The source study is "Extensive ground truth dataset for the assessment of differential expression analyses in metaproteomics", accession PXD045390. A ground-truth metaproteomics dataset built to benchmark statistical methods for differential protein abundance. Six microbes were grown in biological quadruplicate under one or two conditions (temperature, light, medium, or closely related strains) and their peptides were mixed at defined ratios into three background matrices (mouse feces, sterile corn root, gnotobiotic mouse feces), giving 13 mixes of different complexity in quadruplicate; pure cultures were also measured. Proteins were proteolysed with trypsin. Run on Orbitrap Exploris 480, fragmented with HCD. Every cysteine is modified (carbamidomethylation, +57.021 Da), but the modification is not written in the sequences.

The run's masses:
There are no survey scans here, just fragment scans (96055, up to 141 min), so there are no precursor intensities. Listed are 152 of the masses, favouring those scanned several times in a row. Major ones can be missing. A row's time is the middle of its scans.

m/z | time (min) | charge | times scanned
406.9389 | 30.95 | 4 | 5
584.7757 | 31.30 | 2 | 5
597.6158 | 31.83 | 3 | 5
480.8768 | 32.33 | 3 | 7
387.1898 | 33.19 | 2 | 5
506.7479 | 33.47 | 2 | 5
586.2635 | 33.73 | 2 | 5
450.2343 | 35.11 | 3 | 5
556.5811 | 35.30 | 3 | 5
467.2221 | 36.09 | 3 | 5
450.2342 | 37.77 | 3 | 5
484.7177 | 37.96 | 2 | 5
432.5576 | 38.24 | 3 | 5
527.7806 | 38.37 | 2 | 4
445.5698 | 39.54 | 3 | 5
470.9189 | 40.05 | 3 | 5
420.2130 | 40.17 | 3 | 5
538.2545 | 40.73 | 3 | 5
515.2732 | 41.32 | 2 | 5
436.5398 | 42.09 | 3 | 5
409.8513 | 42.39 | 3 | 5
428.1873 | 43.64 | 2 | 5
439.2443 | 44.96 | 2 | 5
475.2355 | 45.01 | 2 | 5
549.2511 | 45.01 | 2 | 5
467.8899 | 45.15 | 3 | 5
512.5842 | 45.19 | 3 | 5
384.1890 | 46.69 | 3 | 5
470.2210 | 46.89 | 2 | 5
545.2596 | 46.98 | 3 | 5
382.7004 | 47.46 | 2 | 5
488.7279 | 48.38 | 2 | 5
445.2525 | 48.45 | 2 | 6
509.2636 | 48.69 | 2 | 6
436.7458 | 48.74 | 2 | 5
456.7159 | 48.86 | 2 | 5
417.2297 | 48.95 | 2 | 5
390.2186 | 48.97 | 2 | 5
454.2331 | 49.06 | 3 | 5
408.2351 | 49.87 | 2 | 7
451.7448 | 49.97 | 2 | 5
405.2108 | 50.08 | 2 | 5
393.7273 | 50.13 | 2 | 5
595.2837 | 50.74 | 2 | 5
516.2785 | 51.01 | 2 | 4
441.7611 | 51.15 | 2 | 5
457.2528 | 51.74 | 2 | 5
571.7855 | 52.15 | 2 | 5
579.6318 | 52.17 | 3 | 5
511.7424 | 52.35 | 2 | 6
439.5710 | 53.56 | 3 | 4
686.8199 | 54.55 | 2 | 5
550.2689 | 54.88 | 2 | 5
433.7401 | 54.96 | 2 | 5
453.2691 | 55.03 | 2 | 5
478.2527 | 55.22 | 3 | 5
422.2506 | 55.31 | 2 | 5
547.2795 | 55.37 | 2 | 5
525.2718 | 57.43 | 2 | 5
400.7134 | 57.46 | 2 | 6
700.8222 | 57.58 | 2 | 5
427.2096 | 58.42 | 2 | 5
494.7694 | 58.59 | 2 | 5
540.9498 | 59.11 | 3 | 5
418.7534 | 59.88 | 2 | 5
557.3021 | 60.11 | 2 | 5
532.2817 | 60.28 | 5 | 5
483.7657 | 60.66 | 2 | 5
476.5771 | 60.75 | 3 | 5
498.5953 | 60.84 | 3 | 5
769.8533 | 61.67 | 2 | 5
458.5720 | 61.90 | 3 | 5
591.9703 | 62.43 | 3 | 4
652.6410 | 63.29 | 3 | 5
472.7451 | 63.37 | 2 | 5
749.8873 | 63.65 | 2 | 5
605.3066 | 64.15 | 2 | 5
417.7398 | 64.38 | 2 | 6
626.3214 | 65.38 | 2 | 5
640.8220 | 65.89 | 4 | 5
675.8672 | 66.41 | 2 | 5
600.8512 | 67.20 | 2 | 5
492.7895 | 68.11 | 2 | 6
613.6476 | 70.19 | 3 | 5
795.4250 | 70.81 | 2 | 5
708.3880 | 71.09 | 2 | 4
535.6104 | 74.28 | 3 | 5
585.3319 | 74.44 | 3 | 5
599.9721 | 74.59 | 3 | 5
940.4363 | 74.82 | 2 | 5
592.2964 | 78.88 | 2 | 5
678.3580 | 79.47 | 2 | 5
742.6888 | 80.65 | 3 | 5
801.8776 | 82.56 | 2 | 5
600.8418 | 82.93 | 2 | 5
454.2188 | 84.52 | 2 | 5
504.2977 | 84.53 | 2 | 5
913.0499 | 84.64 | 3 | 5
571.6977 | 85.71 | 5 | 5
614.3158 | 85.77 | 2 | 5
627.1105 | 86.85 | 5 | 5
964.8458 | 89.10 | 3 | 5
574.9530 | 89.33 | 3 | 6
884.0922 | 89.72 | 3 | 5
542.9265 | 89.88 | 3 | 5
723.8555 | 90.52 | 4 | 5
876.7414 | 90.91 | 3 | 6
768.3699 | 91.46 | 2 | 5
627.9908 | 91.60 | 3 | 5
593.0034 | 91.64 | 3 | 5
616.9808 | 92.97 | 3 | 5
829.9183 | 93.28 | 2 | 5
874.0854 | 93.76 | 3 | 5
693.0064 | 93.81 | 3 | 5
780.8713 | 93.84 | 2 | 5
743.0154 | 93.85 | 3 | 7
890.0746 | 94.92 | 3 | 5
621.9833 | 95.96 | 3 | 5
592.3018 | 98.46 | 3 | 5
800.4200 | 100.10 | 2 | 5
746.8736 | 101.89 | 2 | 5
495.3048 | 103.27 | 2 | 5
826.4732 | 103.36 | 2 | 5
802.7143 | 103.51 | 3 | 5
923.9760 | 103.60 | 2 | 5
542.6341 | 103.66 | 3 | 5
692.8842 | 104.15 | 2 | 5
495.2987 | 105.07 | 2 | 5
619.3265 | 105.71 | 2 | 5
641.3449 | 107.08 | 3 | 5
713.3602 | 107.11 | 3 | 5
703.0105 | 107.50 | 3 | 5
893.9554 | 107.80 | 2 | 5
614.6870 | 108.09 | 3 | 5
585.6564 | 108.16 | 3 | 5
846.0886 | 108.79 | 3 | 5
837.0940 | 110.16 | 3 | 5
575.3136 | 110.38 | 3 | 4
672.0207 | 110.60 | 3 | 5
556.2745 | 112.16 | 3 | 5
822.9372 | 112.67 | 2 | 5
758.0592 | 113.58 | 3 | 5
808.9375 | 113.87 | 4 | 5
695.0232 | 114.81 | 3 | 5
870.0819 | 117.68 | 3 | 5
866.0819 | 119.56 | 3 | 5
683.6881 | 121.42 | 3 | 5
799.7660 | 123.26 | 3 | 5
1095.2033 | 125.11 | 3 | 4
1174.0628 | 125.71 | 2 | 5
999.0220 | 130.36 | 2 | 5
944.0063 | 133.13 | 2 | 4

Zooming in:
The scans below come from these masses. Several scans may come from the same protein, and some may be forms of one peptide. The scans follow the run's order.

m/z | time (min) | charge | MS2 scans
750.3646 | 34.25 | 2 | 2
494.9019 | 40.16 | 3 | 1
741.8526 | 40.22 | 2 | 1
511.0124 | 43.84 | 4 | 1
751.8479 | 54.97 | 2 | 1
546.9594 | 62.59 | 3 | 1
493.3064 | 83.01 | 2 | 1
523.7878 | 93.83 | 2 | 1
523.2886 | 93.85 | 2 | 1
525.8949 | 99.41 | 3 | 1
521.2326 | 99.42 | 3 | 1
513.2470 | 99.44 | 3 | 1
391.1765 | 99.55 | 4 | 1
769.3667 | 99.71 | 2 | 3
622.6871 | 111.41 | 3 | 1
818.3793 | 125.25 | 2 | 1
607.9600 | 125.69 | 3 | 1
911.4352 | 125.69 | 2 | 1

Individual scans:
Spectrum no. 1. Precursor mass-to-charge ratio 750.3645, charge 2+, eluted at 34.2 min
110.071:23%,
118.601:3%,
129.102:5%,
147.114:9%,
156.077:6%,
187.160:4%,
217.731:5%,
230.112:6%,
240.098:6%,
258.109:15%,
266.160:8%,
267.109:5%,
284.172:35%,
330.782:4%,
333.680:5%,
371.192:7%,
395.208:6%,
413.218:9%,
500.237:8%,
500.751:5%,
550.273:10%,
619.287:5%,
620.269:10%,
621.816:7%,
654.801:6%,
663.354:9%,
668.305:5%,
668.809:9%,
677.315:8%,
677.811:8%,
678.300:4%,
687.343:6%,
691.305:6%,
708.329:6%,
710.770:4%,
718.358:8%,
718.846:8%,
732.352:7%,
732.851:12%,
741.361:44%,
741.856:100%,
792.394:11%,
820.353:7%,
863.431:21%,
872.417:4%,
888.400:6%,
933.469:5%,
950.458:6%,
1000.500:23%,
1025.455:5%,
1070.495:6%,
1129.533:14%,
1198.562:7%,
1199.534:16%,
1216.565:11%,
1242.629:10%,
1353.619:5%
Sequence: QELEHAELHEHK
Reliability: confident, 99%
Lower-ranked matches: none found
Identified fragments:
  110.071 imm(H)
  129.102 y1-H2O
  147.114 y1
  230.112 a2
  240.098 b2-H2O
  258.109 b2
  266.160 y2-H2O
  267.109 int(EH)
  284.172 y2
  371.192 b3
  395.208 y3-H2O
  413.218 y3
  500.237 b4
  500.751 y8 2+
  550.273 y4
  619.287 b5-H2O
  620.269 b5-NH3
  621.816 y10 2+
  663.354 y5
  668.305 b11-H2O 2+
  668.809 b11-NH3 2+
  677.315 b11 2+
  677.811 y11-NH3 2+
  691.305 b6-NH3
  708.329 b6
  741.361 p-H2O 2+
  741.856 p-NH3 2+
  792.394 y6
  820.353 b7-NH3
  863.431 y7
  950.458 b8
  1000.500 y8
  1070.495 b9-NH3
  1129.533 y9
  1198.562 b10-H2O
  1199.534 b10-NH3
  1216.565 b10
  1242.629 y10
  1353.619 b11

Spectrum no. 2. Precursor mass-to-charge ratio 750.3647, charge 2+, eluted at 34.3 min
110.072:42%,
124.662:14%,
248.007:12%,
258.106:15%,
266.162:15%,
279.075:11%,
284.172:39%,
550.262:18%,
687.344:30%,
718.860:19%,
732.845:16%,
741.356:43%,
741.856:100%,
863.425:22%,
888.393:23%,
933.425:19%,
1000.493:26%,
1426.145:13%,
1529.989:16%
Same precursor as scan 1 and at about the same time. The peaks in common include scan 1's b2, y2, y4, y7 and y8.
Sequence: QELEHAELHEHK
Reliability: fairly confident, 90%
Lower-ranked matches: none found
Identified fragments:
  110.072 imm(H)
  258.106 b2
  284.172 y2
  550.262 y4
  741.356 p-H2O 2+
  741.856 p-NH3 2+
  863.425 y7
  933.425 b8-NH3
  1000.493 y8

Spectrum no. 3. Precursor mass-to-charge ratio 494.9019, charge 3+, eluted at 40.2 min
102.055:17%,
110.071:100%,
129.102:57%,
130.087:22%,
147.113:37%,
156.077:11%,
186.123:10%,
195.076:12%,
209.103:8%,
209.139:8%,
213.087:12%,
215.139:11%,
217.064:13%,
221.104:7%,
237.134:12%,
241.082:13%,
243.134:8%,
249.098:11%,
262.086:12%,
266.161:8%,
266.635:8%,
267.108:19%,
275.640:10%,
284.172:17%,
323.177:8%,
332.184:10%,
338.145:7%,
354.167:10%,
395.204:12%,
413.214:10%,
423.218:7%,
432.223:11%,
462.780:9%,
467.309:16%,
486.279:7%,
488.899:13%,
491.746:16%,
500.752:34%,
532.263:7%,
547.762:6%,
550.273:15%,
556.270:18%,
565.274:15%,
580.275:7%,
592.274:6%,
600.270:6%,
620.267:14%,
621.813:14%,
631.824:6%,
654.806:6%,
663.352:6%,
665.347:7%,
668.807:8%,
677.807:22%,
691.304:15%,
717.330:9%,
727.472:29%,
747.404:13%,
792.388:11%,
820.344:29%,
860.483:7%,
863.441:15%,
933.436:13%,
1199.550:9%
Against scan 1, this peptide measures about 17.03 Da lighter. Shared peaks include that scan's y1, y2, y3, y4, y5, y7, y8 2+ and y10 2+. Moved by the same mass, divided by the ion's charge: scan 1's b2 to 241.082, b3 to 354.167, b6 to 691.304, b8 to 933.436, b11 2+ to 668.807.
Sequence: (pyro)-QELEHAELHEHK
Reliability: confident, 99%
Lower-ranked matches: none found
Identified fragments:
  102.055 imm(E)
  110.071 imm(H)
  129.102 y1-H2O
  130.087 y1-NH3
  147.113 y1
  209.103 int(HA)
  213.087 a2
  215.139 int(EL-CO)
  241.082 b2
  243.134 int(EL)
  249.098 int(EH-H2O)
  266.161 y2-H2O
  266.635 y4-H2O 2+
  267.108 int(EH)
  275.640 y4 2+
  284.172 y2
  323.177 y5-H2O 2+
  332.184 y5 2+
  338.145 int(EHA)
  354.167 b3
  395.204 y3-H2O
  413.214 y3
  423.218 y7-H2O 2+
  432.223 y7 2+
  488.899 p-H2O 3+
  491.746 y8-H2O 2+
  500.752 y8 2+
  532.263 y4-H2O
  550.273 y4
  556.270 y9-H2O 2+
  565.274 y9 2+
  592.274 a5
  600.270 b10 2+
  620.267 b5
  621.813 y10 2+
  663.352 y5
  668.807 b11 2+
  691.304 b6
  820.344 b7
  863.441 y7
  933.436 b8

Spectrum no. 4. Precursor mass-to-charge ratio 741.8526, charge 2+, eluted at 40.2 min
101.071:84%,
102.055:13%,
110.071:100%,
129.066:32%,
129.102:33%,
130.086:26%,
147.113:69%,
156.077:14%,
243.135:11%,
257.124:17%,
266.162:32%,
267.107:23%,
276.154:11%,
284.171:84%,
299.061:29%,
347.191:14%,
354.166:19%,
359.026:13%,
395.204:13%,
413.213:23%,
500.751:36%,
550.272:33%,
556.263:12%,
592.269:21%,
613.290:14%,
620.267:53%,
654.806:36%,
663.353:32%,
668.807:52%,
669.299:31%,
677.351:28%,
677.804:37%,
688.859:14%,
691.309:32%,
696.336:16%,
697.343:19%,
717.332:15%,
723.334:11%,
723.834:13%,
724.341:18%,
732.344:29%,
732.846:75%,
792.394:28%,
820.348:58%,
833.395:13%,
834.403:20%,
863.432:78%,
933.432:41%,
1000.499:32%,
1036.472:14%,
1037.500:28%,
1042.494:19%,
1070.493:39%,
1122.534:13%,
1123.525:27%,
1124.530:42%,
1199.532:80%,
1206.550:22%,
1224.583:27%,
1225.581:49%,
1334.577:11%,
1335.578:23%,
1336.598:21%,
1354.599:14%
Same neutral mass as scan 3, at another charge and at about the same time. Recurring here: that scan's b11 2+, y1, y2, y3, y4, y5, y7 and y8 2+.
Sequence: (pyro)-QELEHAELHEHK
Reliability: confident, 99%
Lower-ranked matches: none found
Identified fragments:
  101.071 imm(Q)
  102.055 imm(E)
  110.071 imm(H)
  129.102 y1-H2O
  130.086 y1-NH3
  147.113 y1
  243.135 int(EL)
  266.162 y2-H2O
  267.107 int(EH)
  284.171 y2
  354.166 b3
  395.204 y3-H2O
  413.213 y3
  500.751 y8 2+
  550.272 y4
  556.263 y9-H2O 2+
  592.269 a5
  620.267 b5
  663.353 y5
  668.807 b11 2+
  691.309 b6
  732.846 p-H2O 2+
  792.394 y6
  820.348 b7
  863.432 y7
  933.432 b8
  1000.499 y8
  1042.494 a9
  1070.493 b9
  1199.532 b10
  1225.581 y10-NH3
  1336.598 b11

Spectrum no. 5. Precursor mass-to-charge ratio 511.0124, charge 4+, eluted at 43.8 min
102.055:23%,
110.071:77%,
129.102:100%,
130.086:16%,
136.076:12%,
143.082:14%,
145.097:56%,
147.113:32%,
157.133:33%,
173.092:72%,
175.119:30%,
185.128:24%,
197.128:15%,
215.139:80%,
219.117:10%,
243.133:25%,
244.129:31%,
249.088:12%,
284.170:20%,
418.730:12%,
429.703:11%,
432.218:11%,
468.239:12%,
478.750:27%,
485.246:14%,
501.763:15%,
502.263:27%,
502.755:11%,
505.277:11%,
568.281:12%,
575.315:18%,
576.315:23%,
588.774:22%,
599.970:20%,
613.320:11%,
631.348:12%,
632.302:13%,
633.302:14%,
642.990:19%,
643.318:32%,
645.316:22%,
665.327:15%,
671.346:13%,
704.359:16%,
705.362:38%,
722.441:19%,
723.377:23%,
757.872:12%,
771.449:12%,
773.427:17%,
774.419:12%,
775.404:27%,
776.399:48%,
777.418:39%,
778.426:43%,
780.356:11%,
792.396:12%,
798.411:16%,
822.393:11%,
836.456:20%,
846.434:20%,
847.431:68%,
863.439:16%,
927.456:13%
Sequence: IEAARQELEHAELHEHK selected as M+1
Reliability: fairly confident, 90%
Lower-ranked matches: none found
Identified fragments:
  102.055 imm(E)
  110.071 imm(H)
  129.102 y1-H2O
  130.086 y1-NH3
  147.113 y1
  215.139 a2
  243.133 b2
  284.170 y2
  432.218 y7 2+
  485.246 int(ARQE)
  599.970 y15 3+
  642.990 y16 3+
  643.318 y16 3+ iso1
  792.396 y6
  798.411 b7
  863.439 y7

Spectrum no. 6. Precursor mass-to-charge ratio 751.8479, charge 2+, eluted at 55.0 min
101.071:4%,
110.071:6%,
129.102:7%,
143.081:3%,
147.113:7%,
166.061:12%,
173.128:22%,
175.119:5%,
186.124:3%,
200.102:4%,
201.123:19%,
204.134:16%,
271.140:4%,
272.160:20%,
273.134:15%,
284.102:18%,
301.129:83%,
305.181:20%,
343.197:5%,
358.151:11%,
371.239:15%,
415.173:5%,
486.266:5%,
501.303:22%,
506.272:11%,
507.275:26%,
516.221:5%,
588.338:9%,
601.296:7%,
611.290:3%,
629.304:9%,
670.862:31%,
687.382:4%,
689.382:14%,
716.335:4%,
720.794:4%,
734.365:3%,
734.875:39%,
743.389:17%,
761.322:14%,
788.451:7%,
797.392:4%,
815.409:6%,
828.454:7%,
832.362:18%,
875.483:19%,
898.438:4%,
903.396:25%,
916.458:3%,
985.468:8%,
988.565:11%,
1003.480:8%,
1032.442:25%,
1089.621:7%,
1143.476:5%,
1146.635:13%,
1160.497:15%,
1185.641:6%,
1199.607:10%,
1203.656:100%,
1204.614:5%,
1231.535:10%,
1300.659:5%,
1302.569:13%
Sequence: SIAAQEAACDDPVR
Reliability: confident, 99%
Lower-ranked matches: none found
Identified fragments:
  101.071 imm(Q)
  173.128 a2
  175.119 y1
  201.123 b2
  271.140 int(AAQ)
  272.160 b3
  343.197 b4
  371.239 y3
  486.266 y4
  601.296 y5
  761.322 y6
  832.362 y7
  903.396 y8
  1032.442 y9
  1143.476 y10-NH3
  1160.497 y10
  1231.535 y11
  1302.569 y12
Looks chimeric with: YHGGTLSVTSPVTGK/2 at m/z 752.39, with y1 147.113, y2 204.134, b2 301.129, y3 305.181, b3 358.151, b4 415.173, y5 501.303, b5 516.221, y6 588.338, b6 629.304, y7 689.382, b7 716.335, y8 788.451, y9 875.483, y10 988.565, b10 1003.480, y12 1146.635, b12 1199.607, y13 1203.656, b13 1300.659

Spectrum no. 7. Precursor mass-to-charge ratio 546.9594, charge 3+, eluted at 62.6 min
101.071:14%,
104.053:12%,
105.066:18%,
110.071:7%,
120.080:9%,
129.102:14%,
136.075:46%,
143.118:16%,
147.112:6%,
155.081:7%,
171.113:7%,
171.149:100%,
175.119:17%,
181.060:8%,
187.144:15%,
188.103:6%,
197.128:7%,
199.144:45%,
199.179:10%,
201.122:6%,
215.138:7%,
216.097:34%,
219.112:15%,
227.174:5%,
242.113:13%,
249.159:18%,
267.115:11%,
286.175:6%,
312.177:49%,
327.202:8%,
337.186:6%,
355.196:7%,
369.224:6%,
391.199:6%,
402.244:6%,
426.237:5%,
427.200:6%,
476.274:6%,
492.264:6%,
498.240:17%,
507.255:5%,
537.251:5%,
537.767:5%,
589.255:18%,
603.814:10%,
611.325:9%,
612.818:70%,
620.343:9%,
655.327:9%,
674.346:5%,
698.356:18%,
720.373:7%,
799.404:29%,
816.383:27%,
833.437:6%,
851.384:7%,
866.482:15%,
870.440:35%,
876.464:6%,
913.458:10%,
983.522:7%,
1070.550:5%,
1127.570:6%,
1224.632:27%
Sequence: VVSQPGSIATSIADHR selected as M+1
Reliability: confident, 99%
Lower-ranked matches: none found
Identified fragments:
  101.071 imm(Q)
  110.071 imm(H)
  155.081 int(PG)
  171.149 a2
  175.119 y1
  188.103 int(SQ-CO)
  199.144 b2
  201.122 int(SI)
  216.097 int(SQ)
  242.113 int(PGS)
  286.175 b3
  312.177 y2
  355.196 int(PGSI)
  391.199 y7-H2O 2+
  426.237 int(PGSIA)
  427.200 y3
  492.264 y9 2+
  498.240 y4
  603.814 y12-H2O 2+
  611.325 y5
  612.818 y12 2+
  698.356 y6
  799.404 y7
  870.440 y8
  983.522 y9
  1070.550 y10
  1127.570 y11
  1224.632 y12

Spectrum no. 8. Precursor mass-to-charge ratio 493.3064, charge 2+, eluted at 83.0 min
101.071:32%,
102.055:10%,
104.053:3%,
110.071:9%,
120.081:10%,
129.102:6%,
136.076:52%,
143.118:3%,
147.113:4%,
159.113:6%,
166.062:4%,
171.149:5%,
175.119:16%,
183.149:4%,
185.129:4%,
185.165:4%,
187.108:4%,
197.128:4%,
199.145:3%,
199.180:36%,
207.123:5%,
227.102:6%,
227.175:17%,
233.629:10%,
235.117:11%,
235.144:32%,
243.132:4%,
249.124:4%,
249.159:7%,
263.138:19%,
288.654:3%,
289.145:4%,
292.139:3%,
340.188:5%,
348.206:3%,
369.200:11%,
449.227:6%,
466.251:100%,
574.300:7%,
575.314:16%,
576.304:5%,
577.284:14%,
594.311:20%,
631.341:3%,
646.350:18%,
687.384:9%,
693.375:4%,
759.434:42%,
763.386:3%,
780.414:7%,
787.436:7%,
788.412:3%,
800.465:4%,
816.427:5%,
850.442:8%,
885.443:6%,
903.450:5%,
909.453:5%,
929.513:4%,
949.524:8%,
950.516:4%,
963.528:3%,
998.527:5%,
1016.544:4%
Sequence: LILAGLETR
Reliability: leaning, 70%
Lower-ranked matches: none found
Identified fragments:
  102.055 imm(E)
  175.119 y1
  199.180 a2
  227.175 b2
  575.314 y5
  646.350 y6
  759.434 y7
Looks chimeric with: VYLPHPEILESVQPGHR/4 at m/z 493.52, with b2 263.138, y3 369.200, y4 466.251, y5 594.311, y6 693.375, y7 780.414, y8 909.453

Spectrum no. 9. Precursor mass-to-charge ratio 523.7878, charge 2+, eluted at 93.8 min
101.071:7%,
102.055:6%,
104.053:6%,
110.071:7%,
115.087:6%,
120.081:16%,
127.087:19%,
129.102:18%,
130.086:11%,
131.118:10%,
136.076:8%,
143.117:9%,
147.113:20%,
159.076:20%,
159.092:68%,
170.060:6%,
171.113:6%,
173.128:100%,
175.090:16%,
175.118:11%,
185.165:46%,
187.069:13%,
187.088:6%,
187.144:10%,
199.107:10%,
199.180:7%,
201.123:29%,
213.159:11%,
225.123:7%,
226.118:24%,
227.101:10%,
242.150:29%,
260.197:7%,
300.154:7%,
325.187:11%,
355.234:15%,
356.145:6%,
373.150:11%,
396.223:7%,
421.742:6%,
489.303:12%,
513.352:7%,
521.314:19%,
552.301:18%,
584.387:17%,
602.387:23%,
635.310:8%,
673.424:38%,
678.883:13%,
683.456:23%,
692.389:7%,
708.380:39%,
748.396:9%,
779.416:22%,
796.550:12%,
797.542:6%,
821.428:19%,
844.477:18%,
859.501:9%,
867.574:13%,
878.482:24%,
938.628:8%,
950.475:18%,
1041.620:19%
Sequence: DAWALTQLK selected as M+1
Reliability: confident, 99%
Lower-ranked matches: none found
Identified fragments:
  101.071 imm(Q)
  129.102 y1-H2O
  130.086 y1-NH3
  147.113 y1
  159.076 a2
  159.092 imm(W)
  187.069 b2
  260.197 y2
  373.150 b3
  421.742 y7-NH3 2+
  489.303 y4
  602.387 y5
  673.424 y6
  859.501 y7

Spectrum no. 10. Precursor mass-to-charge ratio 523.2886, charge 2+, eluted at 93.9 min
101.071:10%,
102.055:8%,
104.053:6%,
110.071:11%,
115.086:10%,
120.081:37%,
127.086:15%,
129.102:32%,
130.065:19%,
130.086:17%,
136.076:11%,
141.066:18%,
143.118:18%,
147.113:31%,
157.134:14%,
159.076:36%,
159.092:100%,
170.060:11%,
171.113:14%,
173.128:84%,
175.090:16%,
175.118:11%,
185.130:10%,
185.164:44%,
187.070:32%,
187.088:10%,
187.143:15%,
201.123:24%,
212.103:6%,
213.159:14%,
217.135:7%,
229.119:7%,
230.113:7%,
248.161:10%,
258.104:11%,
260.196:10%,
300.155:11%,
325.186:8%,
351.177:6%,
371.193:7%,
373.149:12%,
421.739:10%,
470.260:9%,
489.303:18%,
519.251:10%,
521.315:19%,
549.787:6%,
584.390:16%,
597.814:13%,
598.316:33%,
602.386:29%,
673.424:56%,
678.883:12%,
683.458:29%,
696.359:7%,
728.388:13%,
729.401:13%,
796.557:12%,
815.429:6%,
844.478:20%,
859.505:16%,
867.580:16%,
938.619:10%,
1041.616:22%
Sequence: DAWALTQLK
Reliability: confident, 99%
Lower-ranked matches: none found
Identified fragments:
  101.071 imm(Q)
  129.102 y1-H2O
  130.086 y1-NH3
  147.113 y1
  159.076 a2
  159.092 imm(W)
  187.070 b2
  260.196 y2
  373.149 b3
  421.739 y7-NH3 2+
  489.303 y4
  602.386 y5
  673.424 y6
  859.505 y7
Looks chimeric with: SIEETAAAIVALRPK/3 at m/z 523.64, with b2 201.123, y5 584.390, y6 683.458, y8 867.580, y9 938.619

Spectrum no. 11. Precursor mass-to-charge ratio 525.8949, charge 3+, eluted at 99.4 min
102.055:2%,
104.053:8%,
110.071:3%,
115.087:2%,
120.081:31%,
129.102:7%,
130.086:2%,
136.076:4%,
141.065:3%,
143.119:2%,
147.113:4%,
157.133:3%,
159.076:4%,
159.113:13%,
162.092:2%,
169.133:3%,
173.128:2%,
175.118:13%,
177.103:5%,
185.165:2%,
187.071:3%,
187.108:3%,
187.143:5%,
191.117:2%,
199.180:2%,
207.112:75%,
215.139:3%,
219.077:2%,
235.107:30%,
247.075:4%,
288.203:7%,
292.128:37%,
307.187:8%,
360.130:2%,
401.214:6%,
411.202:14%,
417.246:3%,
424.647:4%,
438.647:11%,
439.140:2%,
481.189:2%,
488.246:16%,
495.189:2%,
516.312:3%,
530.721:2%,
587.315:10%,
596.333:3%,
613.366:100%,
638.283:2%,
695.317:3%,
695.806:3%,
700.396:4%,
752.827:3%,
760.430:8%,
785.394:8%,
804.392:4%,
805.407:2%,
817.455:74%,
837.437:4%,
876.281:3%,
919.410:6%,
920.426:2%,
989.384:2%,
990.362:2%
Sequence: ADNFNFELVSPER plus a calcium ion in place of two protons (+37.947 Da), site not determined
Reliability: leaning, 75%
Lower-ranked matches: none found
Identified fragments:
  102.055 imm(E)
  120.081 imm(F)
  159.076 a2
  175.118 y1
  187.071 b2
  401.214 y3
  488.246 y4
  587.315 y5
  638.283 y10 2+
  695.317 y11 2+
  700.396 y6
  752.827 y12 2+
  876.281 b7

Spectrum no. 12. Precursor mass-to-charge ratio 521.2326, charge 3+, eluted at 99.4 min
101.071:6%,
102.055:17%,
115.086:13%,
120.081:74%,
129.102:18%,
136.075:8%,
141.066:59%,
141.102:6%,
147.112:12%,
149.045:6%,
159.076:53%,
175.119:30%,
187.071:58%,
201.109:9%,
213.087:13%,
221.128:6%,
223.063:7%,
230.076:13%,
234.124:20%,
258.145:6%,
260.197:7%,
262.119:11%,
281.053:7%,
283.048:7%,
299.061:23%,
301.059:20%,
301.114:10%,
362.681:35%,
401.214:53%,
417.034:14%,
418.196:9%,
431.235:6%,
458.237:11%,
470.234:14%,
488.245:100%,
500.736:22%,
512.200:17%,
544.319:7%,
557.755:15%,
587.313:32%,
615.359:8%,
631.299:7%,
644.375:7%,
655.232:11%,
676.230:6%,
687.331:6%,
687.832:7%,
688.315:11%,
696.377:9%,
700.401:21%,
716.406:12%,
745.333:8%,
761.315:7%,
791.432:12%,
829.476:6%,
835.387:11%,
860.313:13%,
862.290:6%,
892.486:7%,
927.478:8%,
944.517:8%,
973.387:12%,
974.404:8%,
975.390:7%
Sequence: ADNFNFELVSPER, carrying an aluminium ion in place of three protons (+23.958 Da) at an undetermined site
Reliability: fairly confident, 90%
Lower-ranked matches: none found
Identified fragments:
  102.055 imm(E)
  120.081 imm(F)
  159.076 a2
  175.119 y1
  187.071 b2
  201.109 y3 2+
  230.076 int(DN)
  234.124 int(NF-CO)
  262.119 int(NF)
  301.114 b3
  401.214 y3
  418.196 y7-H2O 2+
  470.234 y4-H2O
  488.245 y4
  500.736 y8 2+
  557.755 y9 2+
  587.313 y5
  631.299 y10 2+
  688.315 y11 2+
  700.401 y6
  835.387 y7-H2O
  862.290 b7

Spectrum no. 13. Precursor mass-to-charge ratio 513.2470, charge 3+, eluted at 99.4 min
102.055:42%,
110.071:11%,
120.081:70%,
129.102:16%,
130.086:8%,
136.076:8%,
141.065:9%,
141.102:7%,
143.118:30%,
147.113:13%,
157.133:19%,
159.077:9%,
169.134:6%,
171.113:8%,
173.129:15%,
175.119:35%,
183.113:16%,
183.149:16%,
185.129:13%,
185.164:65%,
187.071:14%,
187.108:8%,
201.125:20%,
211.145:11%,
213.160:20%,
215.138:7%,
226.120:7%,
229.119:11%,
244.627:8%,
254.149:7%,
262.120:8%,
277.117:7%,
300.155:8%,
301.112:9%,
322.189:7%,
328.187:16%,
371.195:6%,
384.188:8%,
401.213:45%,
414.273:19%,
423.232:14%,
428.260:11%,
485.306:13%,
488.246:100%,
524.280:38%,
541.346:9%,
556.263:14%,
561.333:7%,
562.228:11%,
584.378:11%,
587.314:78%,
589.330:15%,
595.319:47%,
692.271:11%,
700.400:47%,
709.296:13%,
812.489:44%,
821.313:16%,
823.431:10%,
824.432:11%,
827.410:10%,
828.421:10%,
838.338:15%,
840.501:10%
Against scan 12, this peptide measures about 23.96 Da lighter. Recurring here: scan 12's b2, b3, y1, y3, y4, y5 and y6. Shifted by that mass: scan 12's b7 to 838.338.
Sequence: ADNFNFELVSPER
Reliability: confident, 99%
Lower-ranked matches: none found
Identified fragments:
  102.055 imm(E)
  120.081 imm(F)
  159.077 a2
  175.119 y1
  187.071 b2
  244.627 y4 2+
  301.112 b3
  384.188 y3-NH3
  401.213 y3
  488.246 y4
  562.228 b5
  587.314 y5
  692.271 b6-NH3
  700.400 y6
  709.296 b6
  821.313 b7-NH3
  838.338 b7
Looks chimeric with: VTAPITEDLATTFR/3 at m/z 512.27, with b2 201.125, y2 322.189, y3 423.232, y4 524.280, y5 595.319, y7 823.431, b8 827.410

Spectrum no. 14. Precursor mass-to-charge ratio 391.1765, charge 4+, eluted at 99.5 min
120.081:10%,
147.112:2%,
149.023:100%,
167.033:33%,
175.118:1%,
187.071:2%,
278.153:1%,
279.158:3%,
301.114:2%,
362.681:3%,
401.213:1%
Sequence: not identified

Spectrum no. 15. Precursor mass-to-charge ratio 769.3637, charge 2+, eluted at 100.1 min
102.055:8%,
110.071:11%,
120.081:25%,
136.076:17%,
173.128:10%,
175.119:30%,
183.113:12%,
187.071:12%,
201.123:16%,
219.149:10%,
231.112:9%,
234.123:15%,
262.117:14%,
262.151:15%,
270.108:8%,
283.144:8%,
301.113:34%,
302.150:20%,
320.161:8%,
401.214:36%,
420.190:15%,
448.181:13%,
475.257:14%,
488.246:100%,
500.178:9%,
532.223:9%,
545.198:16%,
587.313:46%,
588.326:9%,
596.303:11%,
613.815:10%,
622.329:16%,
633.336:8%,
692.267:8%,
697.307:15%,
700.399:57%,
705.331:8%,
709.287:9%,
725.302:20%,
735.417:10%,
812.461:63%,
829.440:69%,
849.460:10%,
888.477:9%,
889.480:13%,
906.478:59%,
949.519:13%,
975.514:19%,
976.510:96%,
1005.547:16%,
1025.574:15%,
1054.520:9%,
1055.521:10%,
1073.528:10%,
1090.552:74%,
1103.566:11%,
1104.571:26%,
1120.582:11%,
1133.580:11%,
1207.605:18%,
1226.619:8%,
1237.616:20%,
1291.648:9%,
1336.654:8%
The same neutral mass as scan 13, in a different charge state. Shared peaks include scan 13's b2, b3, b6, y1, y3, y4, y5 and y6.
Sequence: ADNFNFELVSPER
Reliability: confident, 99%
Lower-ranked matches: none found
Identified fragments:
  102.055 imm(E)
  120.081 imm(F)
  175.119 y1
  187.071 b2
  234.123 int(NF-CO)
  262.117 int(NF)
  301.113 b3
  401.214 y3
  420.190 a4
  448.181 b4
  488.246 y4
  545.198 b5-NH3
  587.313 y5
  692.267 b6-NH3
  700.399 y6
  709.287 b6
  829.440 y7
  976.510 y8
  1073.528 y9-NH3
  1090.552 y9
  1237.616 y10
Looks chimeric with: FTALQSGEIDVLSR/2 at m/z 768.41, with y2 262.151, b3 320.161, y8 888.477, y9 975.514, y10 1103.566

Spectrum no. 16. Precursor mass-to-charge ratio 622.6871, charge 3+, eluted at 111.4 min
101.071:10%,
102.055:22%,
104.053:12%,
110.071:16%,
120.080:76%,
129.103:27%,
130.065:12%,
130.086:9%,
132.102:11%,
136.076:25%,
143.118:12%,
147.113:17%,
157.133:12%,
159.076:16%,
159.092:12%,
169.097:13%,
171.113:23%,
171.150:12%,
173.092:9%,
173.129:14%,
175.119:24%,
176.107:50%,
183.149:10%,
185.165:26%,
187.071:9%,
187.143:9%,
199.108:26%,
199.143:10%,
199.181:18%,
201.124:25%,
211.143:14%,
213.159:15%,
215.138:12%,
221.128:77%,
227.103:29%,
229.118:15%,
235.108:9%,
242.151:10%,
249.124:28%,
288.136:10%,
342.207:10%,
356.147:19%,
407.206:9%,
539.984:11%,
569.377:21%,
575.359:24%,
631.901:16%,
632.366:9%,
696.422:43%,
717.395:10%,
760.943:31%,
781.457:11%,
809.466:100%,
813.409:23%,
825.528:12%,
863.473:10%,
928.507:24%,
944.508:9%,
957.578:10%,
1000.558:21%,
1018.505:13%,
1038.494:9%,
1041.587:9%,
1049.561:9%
Sequence: FTPEEIVLRPDALPLR
Reliability: confident, 99%
Lower-ranked matches: none found
Identified fragments:
  102.055 imm(E)
  120.080 imm(F)
  175.119 y1
  221.128 a2
  249.124 b2
  356.147 int(PEE)
  539.984 y14 3+
  569.377 y5
  575.359 y10 2+
  631.901 y11 2+
  696.422 y12 2+
  760.943 y13 2+
  781.457 y7
  809.466 y14 2+

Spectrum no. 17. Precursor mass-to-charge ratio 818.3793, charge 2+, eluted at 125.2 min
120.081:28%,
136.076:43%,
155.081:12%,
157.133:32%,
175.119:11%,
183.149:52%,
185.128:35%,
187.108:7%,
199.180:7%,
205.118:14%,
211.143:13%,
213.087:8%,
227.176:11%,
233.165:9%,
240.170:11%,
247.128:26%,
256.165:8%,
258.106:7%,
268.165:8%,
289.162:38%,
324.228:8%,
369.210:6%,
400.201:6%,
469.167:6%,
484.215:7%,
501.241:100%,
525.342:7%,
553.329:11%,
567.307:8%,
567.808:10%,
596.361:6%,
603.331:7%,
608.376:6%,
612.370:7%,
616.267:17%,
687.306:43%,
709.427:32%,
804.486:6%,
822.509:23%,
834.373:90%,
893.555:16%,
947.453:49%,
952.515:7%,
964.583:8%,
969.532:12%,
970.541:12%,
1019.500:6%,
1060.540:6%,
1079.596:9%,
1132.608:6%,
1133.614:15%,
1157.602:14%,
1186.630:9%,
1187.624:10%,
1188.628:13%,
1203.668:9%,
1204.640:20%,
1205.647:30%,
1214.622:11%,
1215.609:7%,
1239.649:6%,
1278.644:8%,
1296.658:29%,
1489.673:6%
Sequence: no reliable match
Some peaks fit a peptide that may have been co-isolated: TPGIALGVLAADCGPILFADPDNR/3 at m/z 818.42, with y1 175.119, y2 289.162, b4 369.210, y4 501.241, y5 616.267, y6 687.306, b8 709.427, b9 822.509, y7 834.373, y8 947.453, b11 964.583, y9 1060.540, y10 1157.602, y11 1214.622, b14 1296.658, y13 1489.673

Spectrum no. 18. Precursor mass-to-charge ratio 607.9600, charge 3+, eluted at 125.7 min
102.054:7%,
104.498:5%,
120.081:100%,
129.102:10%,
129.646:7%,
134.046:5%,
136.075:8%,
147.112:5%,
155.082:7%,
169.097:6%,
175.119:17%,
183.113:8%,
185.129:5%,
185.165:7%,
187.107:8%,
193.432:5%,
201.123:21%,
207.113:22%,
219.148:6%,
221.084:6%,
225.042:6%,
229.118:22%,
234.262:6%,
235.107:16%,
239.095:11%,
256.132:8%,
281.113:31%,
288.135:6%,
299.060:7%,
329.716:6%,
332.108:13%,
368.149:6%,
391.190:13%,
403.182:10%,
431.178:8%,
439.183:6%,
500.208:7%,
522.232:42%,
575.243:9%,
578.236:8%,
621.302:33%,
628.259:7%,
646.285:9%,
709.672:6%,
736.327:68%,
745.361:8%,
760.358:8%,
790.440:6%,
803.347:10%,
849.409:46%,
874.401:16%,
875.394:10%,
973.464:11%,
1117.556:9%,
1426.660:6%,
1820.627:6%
Sequence: IDPASFGDAVIDVMTDR
Reliability: confident, 99%
Lower-ranked matches: none found
Identified fragments:
  120.081 imm(F)
  169.097 int(PA)
  175.119 y1
  201.123 a2
  207.113 int(SF-CO)
  229.118 b2
  235.107 int(SF)
  391.190 y3
  522.232 y4
  575.243 int(PASFGD)
  621.302 y5
  736.327 y6
  803.347 b8
  849.409 y7
  874.401 b9
  973.464 b10

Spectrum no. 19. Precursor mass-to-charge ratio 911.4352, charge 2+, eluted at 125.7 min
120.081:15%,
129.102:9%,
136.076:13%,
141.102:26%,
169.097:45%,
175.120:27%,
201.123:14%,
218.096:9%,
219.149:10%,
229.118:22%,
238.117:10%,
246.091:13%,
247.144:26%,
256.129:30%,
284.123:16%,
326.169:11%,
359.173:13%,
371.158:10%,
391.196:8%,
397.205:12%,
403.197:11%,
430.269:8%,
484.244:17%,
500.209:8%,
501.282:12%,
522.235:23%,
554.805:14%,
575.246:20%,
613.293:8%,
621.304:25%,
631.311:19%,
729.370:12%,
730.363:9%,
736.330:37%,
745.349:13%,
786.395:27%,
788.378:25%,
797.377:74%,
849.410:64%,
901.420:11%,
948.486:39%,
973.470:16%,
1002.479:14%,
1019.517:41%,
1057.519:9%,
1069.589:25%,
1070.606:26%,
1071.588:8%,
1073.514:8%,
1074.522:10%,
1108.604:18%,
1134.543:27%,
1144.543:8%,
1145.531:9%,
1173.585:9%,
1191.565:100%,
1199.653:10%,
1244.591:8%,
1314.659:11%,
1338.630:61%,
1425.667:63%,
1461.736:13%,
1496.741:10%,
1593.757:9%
The same neutral mass as scan 18, at another charge and at about the same time. Recurring here: scan 18's b2, b10, y1, y3, y4, y5, y6 and y7.
Sequence: IDPASFGDAVIDVMTDR
Reliability: confident, 99%
Lower-ranked matches: none found
Identified fragments:
  120.081 imm(F)
  141.102 int(PA-CO)
  169.097 int(PA)
  175.120 y1
  201.123 a2
  229.118 b2
  238.117 int(PAS-H2O)
  256.129 int(PAS)
  284.123 int(DPA)
  326.169 b3
  371.158 int(DPAS)
  391.196 y3
  397.205 b4
  403.197 int(PASF)
  484.244 b5
  522.235 y4
  575.246 int(PASFGD)
  613.293 b6-H2O
  621.304 y5
  631.311 b6
  736.330 y6
  788.378 y15-H2O 2+
  797.377 y15 2+
  849.410 y7
  948.486 y8
  973.470 b10
  1002.479 y9-NH3
  1019.517 y9
  1134.543 y10
  1191.565 y11
  1338.630 y12
  1425.667 y13
  1593.757 y15

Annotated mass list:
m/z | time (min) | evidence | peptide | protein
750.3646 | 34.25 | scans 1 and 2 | QELEHAELHEHK | atpC
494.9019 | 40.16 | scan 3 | (pyro)-QELEHAELHEHK | atpC
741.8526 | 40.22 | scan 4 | (pyro)-QELEHAELHEHK | atpC
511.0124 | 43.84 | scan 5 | IEAARQELEHAELHEHK selected as M+1 | atpC
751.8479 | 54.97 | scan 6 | SIAAQEAACDDPVR | GntR family transcriptional regulator (Q1M4N1)
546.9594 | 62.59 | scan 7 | VVSQPGSIATSIADHR selected as M+1 | GntR family transcriptional regulator (Q1M4N1)
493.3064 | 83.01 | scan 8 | LILAGLETR (uncertain) | GntR family transcriptional regulator (Q1M4N1), if the peptide is right
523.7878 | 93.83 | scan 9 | DAWALTQLK selected as M+1 | YcaO domain-containing protein (Q1M5D1)
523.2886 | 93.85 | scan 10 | DAWALTQLK | YcaO domain-containing protein (Q1M5D1)
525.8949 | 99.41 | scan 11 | ADNFNFELVSPER with a calcium ion in place of two protons (+37.947 Da) (unlocalised) (uncertain) | atpC, if the peptide is right
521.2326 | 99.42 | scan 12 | ADNFNFELVSPER plus an aluminium ion in place of three protons (+23.958 Da), site not determined | atpC
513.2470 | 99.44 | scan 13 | ADNFNFELVSPER | atpC
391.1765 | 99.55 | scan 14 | unknown | -
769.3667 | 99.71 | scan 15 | ADNFNFELVSPER | atpC
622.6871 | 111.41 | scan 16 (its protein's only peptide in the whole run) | FTPEEIVLRPDALPLR | Pyridoxine oxidase (Q1MJD9) (rests on one peptide)
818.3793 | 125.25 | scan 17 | unknown | -
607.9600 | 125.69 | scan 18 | IDPASFGDAVIDVMTDR | YcaO domain-containing protein (Q1M5D1)
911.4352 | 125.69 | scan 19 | IDPASFGDAVIDVMTDR | YcaO domain-containing protein (Q1M5D1)

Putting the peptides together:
- Scans 1, 2, 3, 4, 5, 12, 13 and 15: 3 peptides of ATP synthase epsilon chain (atpC, Q1MAZ3, Rhizobium johnstonii). These scans cover residues 2-14 and 99-115 of its 135 residues. Scan 11 may belong here too.
- Scans 6 and 7: 2 peptides of GntR family transcriptional regulator (pRL120228, Q1M4N1, Rhizobium johnstonii). These scans cover residues 143-156 and 195-210 of its 244 residues. Scan 8 may belong here too.
- Scans 9, 10, 18 and 19: 2 peptides of YcaO domain-containing protein (pRL110605, Q1M5D1, Rhizobium johnstonii). These scans cover residues 203-211 and 221-237 of its 420 residues.